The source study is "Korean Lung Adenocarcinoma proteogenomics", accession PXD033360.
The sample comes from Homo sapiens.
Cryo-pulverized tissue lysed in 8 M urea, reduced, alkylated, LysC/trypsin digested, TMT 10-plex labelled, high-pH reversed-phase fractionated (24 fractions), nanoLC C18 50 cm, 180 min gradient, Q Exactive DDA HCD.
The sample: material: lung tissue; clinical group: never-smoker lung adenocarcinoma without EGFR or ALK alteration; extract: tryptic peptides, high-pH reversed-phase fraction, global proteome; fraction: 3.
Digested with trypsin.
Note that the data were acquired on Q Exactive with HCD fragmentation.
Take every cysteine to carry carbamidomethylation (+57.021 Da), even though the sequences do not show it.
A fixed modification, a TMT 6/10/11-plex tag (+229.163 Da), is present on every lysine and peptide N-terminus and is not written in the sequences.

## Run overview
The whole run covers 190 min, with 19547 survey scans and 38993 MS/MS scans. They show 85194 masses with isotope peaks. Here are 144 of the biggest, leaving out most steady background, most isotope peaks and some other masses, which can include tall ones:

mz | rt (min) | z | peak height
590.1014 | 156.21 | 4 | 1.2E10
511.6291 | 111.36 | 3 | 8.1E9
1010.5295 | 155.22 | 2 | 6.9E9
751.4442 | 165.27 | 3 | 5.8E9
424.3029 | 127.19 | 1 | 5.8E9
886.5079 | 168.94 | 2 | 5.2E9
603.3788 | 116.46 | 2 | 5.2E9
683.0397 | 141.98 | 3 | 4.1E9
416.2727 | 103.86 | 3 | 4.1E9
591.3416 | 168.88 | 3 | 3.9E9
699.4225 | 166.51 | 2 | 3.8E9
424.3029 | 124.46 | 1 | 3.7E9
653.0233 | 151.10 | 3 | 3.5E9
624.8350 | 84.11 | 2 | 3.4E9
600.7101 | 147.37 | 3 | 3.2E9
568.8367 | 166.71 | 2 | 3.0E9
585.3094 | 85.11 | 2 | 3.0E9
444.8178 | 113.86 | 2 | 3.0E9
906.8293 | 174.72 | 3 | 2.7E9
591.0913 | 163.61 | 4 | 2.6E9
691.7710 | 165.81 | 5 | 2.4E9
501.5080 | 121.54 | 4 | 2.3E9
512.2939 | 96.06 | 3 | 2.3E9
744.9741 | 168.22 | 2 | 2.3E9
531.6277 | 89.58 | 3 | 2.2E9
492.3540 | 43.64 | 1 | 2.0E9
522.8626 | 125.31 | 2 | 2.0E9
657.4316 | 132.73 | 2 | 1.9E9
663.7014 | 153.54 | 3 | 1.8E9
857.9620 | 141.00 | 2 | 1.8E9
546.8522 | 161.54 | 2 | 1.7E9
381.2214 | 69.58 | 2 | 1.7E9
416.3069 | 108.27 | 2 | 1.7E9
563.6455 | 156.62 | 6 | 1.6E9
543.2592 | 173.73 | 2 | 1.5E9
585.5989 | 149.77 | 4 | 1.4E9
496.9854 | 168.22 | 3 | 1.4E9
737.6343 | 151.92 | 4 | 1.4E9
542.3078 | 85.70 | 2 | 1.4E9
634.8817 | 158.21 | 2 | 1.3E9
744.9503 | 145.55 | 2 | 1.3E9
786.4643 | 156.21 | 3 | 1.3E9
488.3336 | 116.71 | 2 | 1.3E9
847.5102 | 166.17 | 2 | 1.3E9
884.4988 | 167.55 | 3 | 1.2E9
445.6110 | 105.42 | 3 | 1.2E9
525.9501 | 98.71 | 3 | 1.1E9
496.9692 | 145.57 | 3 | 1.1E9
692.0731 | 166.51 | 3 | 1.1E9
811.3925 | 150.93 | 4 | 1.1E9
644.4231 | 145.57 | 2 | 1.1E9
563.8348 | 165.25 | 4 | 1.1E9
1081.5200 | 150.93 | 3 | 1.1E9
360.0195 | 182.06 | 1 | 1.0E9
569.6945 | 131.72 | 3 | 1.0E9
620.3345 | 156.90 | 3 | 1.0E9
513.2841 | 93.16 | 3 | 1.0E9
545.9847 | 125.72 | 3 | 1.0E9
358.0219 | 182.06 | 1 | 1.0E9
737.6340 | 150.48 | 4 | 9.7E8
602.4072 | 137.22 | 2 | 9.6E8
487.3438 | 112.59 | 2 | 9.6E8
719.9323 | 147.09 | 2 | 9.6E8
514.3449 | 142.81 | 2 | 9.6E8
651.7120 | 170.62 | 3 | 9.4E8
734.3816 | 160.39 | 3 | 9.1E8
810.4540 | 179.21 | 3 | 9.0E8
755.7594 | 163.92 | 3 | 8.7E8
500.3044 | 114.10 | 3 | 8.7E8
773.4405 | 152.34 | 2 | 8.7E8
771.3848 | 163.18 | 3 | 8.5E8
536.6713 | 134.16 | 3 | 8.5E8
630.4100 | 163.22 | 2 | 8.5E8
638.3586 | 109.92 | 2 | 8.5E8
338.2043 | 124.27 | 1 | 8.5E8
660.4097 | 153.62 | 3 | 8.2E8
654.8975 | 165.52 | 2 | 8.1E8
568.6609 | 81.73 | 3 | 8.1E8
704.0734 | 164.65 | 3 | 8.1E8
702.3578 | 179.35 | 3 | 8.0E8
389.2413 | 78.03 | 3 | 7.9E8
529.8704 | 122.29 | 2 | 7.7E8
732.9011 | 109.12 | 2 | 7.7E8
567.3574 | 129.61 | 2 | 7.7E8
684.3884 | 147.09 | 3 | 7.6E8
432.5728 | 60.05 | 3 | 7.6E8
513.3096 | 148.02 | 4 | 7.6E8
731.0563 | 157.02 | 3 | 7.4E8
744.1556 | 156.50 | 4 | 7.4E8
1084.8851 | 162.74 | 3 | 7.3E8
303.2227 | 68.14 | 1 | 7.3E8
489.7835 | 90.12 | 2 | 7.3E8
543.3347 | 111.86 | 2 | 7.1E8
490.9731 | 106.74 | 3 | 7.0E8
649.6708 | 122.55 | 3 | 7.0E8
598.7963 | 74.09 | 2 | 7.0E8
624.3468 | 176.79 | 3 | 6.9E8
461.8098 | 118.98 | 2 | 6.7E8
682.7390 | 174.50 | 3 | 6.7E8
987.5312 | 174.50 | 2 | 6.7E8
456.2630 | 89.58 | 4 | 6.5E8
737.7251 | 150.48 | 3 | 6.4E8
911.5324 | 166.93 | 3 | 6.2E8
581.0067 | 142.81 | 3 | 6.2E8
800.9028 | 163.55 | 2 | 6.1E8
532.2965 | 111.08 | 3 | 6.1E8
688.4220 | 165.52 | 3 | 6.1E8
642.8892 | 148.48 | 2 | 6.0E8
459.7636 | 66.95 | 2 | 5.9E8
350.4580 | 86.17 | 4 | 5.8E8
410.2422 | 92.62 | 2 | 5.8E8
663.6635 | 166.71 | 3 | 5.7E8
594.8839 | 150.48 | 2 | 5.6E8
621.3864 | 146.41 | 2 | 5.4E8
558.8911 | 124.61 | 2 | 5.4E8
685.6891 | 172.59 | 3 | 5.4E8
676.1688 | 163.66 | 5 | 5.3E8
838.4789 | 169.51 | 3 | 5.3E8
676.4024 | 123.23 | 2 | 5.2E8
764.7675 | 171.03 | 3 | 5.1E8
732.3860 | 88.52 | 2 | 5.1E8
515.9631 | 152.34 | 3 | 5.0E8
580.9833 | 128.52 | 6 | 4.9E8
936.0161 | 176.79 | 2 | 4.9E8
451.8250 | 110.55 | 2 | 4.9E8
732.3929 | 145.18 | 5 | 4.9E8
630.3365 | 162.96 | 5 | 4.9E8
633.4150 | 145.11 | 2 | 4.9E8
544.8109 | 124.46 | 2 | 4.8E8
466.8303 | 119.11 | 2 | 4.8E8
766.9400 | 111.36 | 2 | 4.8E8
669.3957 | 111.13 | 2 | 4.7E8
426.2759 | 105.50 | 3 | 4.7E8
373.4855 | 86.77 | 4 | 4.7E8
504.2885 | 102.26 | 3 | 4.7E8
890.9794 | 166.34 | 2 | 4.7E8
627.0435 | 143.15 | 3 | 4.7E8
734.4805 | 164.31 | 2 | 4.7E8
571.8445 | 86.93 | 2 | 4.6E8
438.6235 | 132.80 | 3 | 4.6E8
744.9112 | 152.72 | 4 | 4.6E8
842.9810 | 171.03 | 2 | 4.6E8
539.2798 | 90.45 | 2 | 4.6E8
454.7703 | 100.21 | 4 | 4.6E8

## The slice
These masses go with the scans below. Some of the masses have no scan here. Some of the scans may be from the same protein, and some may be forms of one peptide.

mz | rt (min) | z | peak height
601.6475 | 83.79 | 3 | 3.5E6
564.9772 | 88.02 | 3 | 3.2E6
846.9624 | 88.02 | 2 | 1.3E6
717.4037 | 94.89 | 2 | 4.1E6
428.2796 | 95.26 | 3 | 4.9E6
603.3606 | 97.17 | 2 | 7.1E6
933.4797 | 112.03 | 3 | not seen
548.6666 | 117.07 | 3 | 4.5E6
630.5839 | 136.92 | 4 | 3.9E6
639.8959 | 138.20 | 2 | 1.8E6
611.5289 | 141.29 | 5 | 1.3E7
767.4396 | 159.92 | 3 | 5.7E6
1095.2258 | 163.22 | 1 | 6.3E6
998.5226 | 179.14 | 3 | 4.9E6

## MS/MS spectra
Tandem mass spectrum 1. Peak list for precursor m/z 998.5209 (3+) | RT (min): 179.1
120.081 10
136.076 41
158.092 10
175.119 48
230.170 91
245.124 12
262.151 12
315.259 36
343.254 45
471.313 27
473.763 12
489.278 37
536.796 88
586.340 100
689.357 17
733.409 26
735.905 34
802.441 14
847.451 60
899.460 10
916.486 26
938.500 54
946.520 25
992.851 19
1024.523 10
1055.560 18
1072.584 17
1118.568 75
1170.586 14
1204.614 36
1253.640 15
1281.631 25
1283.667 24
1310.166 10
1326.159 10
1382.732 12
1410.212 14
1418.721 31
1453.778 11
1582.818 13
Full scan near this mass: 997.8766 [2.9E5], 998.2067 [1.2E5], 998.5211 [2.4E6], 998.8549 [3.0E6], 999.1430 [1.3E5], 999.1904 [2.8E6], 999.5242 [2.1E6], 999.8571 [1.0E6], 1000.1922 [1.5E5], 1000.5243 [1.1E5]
Top candidate: LQDFNVGDYIEAVLDRNLAENISR, 99%
Ions assigned:
b3 586.34
intact tag 230.17
y9 2+ 536.80
b8 1118.57
b5 847.45
y16 2+ 938.50
y1 175.12
b1 343.25
imm Y 136.08
y4 489.28
y21 2+ 1204.61
a1 315.26
y13 2+ 735.91
b2 471.31
b4 733.41
y8 916.49
b6 946.52
b9 1281.63
y11-NH3 1283.67
precursor-NH3 3+ 992.85
y9-NH3 1055.56
y9 1072.58
y6 689.36
a9 1253.64
b23 2+ 1410.21
y10-NH3 1170.59
y7 802.44
y14-NH3 1582.82
y2-NH3 245.12
y12-NH3 1382.73
y2 262.15
y13-NH3 1453.78
y23 2+ 1326.16
y1-NH3 158.09
y18 2+ 1024.52
y8-NH3 899.46
b21 2+ 1310.17
imm F 120.08

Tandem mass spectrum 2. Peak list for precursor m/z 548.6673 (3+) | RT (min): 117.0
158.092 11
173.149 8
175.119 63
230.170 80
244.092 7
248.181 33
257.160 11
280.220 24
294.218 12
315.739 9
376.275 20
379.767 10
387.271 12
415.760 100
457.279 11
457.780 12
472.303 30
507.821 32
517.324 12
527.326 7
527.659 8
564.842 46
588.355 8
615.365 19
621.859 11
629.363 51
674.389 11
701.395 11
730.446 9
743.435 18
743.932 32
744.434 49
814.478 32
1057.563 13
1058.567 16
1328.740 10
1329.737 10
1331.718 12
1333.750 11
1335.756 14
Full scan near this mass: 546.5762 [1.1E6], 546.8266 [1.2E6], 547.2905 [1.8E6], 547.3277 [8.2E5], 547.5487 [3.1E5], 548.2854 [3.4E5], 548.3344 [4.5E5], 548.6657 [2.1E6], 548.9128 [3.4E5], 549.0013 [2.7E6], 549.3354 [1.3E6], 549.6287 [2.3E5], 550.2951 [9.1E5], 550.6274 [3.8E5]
Top candidate: KAGDLANELVR, 99%
Ions assigned:
b4 2+ 415.76
intact tag 230.17
y1 175.12
b8 2+ 629.36
b7 2+ 564.84
y7 814.48
b6 2+ 507.82
b5 2+ 472.30
y10 isotope 1058.57
y10 1057.56
y3 387.27
b1 2+ 294.22
y6 701.40
y2-NH3 257.16
y1-NH3 158.09
internal NE 244.09

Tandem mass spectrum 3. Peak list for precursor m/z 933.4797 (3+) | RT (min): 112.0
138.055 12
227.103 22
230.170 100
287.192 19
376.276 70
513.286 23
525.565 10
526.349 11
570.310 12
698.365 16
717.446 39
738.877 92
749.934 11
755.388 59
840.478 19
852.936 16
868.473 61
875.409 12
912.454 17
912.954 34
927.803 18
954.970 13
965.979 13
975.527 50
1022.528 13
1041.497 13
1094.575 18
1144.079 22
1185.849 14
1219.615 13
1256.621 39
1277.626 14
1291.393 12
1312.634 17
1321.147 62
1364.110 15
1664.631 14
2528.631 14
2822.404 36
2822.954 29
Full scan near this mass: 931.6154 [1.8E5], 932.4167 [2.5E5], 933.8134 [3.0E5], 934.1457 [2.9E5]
Top candidate: GPEGQGLPEVETREDEEQNVK, 99%
Ions assigned:
intact tag 230.17
y10 2+ 738.88
y1 376.28
b7 868.47
b6 755.39
y6 975.53
y20 2+ 1256.62
y4 717.45
b15 2+ isotope 912.95
b3 513.29
internal PE 227.10
a7 840.48
b1 287.19
b9 1094.58
precursor-NH3 3+ 927.80
b15 2+ 912.45
b5 698.37
y12 2+ 852.94
y14 2+ 965.98
y15 2+ 1022.53
b17 2+ 1041.50
b4 570.31

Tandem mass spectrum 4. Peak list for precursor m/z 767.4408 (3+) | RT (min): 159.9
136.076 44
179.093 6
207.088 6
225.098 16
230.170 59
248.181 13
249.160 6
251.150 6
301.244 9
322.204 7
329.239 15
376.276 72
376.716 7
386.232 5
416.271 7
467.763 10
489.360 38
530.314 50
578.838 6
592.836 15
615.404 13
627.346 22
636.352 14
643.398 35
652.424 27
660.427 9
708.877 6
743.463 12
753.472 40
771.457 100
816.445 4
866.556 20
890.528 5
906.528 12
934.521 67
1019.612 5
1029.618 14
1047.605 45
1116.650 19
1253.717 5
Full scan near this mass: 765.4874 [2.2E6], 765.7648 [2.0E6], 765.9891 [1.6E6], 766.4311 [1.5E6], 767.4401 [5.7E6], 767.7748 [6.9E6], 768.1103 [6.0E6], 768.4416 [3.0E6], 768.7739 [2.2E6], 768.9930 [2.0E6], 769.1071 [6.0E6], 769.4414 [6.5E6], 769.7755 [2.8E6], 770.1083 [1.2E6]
Top candidate: VSNLQYLHSYLTYIK, 99%
Ions assigned:
b5 771.46
y1 376.28
b6 934.52
intact tag 230.17
b3 530.31
b7 1047.61
imm Y 136.08
y4 753.47
y2 489.36
b4 643.40
y3 652.42
y5 866.56
y7 1116.65
internal HS 225.10
b1 329.24
b8 2+ 592.84
b9 2+ 636.35
y6 1029.62
a4 615.40
a6 906.53
a5 743.46
a1 301.24
b2 416.27
internal HS-H2O 207.09
b10-H2O 2+ 708.88
internal LH 251.15
y8 1253.72
a7 1019.61

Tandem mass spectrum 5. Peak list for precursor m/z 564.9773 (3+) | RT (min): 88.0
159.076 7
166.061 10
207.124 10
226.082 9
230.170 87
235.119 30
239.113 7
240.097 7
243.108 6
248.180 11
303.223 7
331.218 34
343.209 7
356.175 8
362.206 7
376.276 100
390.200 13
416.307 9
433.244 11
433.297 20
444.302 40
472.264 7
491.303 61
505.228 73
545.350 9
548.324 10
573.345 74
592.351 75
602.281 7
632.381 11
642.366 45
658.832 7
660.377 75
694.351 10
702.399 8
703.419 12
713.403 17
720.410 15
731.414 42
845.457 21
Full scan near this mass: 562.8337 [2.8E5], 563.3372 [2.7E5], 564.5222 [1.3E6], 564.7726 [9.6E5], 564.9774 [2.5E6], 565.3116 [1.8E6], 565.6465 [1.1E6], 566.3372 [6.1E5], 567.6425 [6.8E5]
Top candidate: TIESANQQTDK, 99%
Ions assigned:
y1 376.28
intact tag 230.17
y3 592.35
b4 660.38
b3 573.35
y2 491.30
b4-H2O 642.37
b5 731.41
b2 444.30
b1 331.22
b6 845.46
b5-H2O 713.40
y4 720.41
a5 703.42
a4 632.38
a3 545.35
a2 416.31
y4-H2O 702.40
a1 303.22
internal SA 159.08
internal NQ 243.11

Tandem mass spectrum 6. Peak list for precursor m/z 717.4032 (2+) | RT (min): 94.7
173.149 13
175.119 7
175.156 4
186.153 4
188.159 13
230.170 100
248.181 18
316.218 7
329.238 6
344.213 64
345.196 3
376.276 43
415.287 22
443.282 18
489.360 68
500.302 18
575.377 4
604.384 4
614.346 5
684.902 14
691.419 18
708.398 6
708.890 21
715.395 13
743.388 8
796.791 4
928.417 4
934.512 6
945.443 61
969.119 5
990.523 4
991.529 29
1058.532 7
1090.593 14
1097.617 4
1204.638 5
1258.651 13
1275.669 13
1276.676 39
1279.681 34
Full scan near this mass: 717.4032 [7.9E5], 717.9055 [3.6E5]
Top candidate: NVGNESDIK, 99%
Ions assigned:
intact tag 230.17
y2 489.36
b1 344.21
b7 945.44
y1 376.28
y7 991.53
a2 415.29
precursor-NH3 2+ 708.89
y4 691.42
b3 500.30
b2 443.28
y8 1090.59
a5 715.40
b5 743.39
a1 316.22
b8 1058.53
precursor-H2O 2+ 708.40
y6 934.51
b4 614.35
b7-NH3 928.42
y3 604.38

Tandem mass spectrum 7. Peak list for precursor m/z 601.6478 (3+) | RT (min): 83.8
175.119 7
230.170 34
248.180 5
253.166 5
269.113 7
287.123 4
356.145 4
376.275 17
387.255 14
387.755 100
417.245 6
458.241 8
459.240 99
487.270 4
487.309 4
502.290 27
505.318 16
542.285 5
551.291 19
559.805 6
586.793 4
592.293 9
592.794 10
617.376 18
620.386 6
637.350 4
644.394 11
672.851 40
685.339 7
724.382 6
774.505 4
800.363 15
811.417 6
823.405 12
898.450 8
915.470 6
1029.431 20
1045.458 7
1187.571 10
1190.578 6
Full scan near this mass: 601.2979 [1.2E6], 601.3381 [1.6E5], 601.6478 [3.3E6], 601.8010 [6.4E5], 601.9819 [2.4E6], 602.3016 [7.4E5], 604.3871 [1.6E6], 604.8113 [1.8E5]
Top candidate: GGDPEDNDIREK, 99%
Ions assigned:
y4 2+ 387.76
b3 459.24
y9 2+ 672.85
intact tag 230.17
y6 2+ 502.29
b8 1029.43
y7-NH3 2+ 551.29
y1 376.28
y2 505.32
b6 800.36
y3-NH3 644.39
b5 685.34
y7 2+ 559.81
y2 2+ 253.17
y2-H2O 487.31
y4 774.51

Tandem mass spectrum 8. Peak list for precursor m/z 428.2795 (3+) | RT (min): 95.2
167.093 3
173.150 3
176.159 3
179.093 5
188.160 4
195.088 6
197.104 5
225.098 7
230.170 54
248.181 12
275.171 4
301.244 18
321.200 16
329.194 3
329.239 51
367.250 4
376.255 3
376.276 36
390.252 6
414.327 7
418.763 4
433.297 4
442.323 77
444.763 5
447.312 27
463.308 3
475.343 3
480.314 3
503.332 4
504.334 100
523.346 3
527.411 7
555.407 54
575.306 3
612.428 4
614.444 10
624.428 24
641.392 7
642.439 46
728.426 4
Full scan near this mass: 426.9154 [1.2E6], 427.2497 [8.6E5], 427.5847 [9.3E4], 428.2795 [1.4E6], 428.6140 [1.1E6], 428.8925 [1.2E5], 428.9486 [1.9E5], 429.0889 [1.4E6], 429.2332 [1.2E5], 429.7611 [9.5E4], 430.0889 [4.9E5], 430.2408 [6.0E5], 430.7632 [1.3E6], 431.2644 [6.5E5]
Top candidate: VLLSHGAK, 99%
Ions assigned:
y3 504.33
b2 442.32
intact tag 230.17
b3 555.41
b1 329.24
b4 642.44
y1 376.28
y2 447.31
b4-H2O 624.43
a1 301.24
y4 2+ 321.20
a4 614.44
a3 527.41
a2 414.33
y4 641.39
internal SH 225.10
b5 2+ 390.25
internal HG 195.09
internal SH-CO 197.10
b6 2+ 418.76
y5 728.43
internal HG-CO 167.09

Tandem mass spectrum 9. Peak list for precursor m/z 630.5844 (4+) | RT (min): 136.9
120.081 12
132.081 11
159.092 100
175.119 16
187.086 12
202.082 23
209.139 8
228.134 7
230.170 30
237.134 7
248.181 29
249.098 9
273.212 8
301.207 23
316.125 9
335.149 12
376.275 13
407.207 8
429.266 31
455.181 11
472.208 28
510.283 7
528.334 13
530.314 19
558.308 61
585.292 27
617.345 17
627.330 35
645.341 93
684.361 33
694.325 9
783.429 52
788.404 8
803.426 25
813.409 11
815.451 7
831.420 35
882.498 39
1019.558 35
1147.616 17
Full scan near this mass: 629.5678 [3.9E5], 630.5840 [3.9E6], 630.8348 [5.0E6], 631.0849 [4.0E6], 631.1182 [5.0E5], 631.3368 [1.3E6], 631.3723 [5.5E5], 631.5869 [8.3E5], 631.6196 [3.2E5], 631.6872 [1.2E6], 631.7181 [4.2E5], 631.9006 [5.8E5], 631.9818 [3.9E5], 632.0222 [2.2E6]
Top candidate: AQESWLNSNLQHVVVIHCR, 99%
Ions assigned:
imm W 159.09
b4 645.34
b3 558.31
y6 783.43
y7 882.50
y8 1019.56
b5 831.42
b4-H2O 627.33
y5 684.36
b2 429.27
intact tag 230.17
y3 472.21
y4 585.29
a5 803.43
internal NS 202.08
b1 301.21
a3 530.31
y9 1147.62
a4 617.35
y1 175.12
y2 335.15
b5-H2O 813.41
y3-NH3 455.18
internal NSN 316.13
internal HV-CO 209.14
a1 273.21
internal HV 237.13
y8 2+ 510.28
internal LN 228.13

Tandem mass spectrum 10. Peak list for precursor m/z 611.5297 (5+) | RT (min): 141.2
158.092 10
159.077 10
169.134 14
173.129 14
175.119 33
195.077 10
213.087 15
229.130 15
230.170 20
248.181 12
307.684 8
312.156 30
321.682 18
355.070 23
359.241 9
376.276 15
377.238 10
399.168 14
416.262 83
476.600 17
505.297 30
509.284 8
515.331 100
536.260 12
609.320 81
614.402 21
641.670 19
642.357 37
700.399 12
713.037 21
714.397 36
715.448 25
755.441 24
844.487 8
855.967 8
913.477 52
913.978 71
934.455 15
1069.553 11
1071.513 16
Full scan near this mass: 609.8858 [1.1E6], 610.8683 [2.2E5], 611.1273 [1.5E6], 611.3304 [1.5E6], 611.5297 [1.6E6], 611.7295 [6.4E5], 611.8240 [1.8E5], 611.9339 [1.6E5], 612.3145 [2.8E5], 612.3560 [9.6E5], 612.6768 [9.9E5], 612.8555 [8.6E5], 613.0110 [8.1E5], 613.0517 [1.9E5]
Top candidate: FQHLHGRPPQPWDPVDAETVVGLAR via the M+2 peak, 99%
Ions assigned:
y5 515.33
y4 416.26
b13 3+ 609.32
b13 2+ isotope 913.98
b13 2+ 913.48
b3 642.36
b10 2+ 714.40
y1 175.12
internal DPV 312.16
b2 505.30
y7 715.45
b4 755.44
y6 614.40
b16 3+ 713.04
intact tag 230.17
b14 3+ 641.67
b3 2+ 321.68
b10 3+ 476.60
y2-NH3 229.13
internal DP 213.09
internal PWD 399.17
y1-NH3 158.09
b1 377.24
y3 359.24
b12 2+ 855.97
y8 844.49

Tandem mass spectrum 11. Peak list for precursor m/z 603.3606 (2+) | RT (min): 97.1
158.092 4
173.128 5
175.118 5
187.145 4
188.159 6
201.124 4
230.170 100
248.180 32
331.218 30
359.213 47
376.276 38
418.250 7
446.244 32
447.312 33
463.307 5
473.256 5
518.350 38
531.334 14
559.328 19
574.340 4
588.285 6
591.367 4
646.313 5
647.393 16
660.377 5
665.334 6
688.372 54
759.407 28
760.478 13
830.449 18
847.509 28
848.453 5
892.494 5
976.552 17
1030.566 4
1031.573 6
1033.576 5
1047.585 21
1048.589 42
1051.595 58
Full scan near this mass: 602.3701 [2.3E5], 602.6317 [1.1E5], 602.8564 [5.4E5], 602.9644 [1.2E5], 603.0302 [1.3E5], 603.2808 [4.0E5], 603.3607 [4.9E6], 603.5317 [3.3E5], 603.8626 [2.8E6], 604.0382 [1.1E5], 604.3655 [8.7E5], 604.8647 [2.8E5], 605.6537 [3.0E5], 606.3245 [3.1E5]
Top candidate: ESLEAAK, 99%
Ions assigned:
intact tag 230.17
b4 688.37
b1 359.21
y3 518.35
y1 376.28
y2 447.31
b2 446.24
a1 331.22
y6 847.51
b5 759.41
b3 559.33
b6 830.45
y4 647.39
a3 531.33
y5 760.48
a2 418.25
a4 660.38
internal SL-CO 173.13
internal SL 201.12

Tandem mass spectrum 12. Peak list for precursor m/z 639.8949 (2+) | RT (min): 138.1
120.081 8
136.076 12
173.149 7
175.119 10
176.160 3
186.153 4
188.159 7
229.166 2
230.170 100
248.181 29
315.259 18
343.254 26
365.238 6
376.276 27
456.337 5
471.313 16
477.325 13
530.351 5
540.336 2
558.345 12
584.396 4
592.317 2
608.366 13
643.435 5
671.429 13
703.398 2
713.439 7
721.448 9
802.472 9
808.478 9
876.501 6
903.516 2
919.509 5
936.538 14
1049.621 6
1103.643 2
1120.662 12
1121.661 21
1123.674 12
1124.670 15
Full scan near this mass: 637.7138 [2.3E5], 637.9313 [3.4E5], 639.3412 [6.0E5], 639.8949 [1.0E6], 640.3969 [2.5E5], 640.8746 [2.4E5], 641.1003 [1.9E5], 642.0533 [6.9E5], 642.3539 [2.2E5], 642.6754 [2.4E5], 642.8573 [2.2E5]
Top candidate: IQSLMTK, 99%
Ions assigned:
intact tag 230.17
y1 376.28
b1 343.25
a1 315.26
b2 471.31
y6 936.54
y3 608.37
y2 477.33
b4 671.43
b3 558.35
y5 808.48
b5 802.47
y4 721.45
a3 530.35
a4 643.44
y6-NH3 919.51
b6 903.52
b3-H2O 540.34

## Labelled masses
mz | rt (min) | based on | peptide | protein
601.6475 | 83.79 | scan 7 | GGDPEDNDIREK | MAN1A2
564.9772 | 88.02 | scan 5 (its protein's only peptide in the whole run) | TIESANQQTDK | SRP72 (rests on one peptide)
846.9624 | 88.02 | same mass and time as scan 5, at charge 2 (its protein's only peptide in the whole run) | TIESANQQTDK | SRP72 (rests on one peptide)
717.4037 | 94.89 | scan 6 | NVGNESDIK | RNASEL
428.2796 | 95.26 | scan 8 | VLLSHGAK | RNASEL
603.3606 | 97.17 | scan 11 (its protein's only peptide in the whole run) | ESLEAAK | ZC3H18 (rests on one peptide)
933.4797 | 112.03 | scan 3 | GPEGQGLPEVETREDEEQNVK | CCDC93
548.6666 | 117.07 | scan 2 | KAGDLANELVR | TNS3
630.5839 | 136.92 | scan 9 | AQESWLNSNLQHVVVIHCR | TNS3
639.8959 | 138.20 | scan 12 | IQSLMTK | CCDC93
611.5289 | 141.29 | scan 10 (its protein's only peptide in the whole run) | FQHLHGRPPQPWDPVDAETVVGLAR via the M+2 peak | UBA7 (rests on one peptide)
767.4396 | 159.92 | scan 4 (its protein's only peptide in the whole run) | VSNLQYLHSYLTYIK | SRP68 (rests on one peptide)
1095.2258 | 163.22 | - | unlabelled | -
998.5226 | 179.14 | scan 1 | LQDFNVGDYIEAVLDRNLAENISR | PYGB

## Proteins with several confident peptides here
- Scans 2 and 9: 2 peptides of Tensin-3 (TNS3, Q68CZ2). These scans cover residues 90-108 and 1225-1235 of its 1445 residues.
- Scans 3 and 12: 2 peptides of Coiled-coil domain-containing protein 93 (CCDC93, Q567U6). These scans cover residues 6-26 and 253-259 of its 631 residues.
- Scans 6 and 8: 2 peptides of 2-5A-dependent ribonuclease (RNASEL, Q05823). These scans cover residues 319-326 and 598-606 of its 741 residues.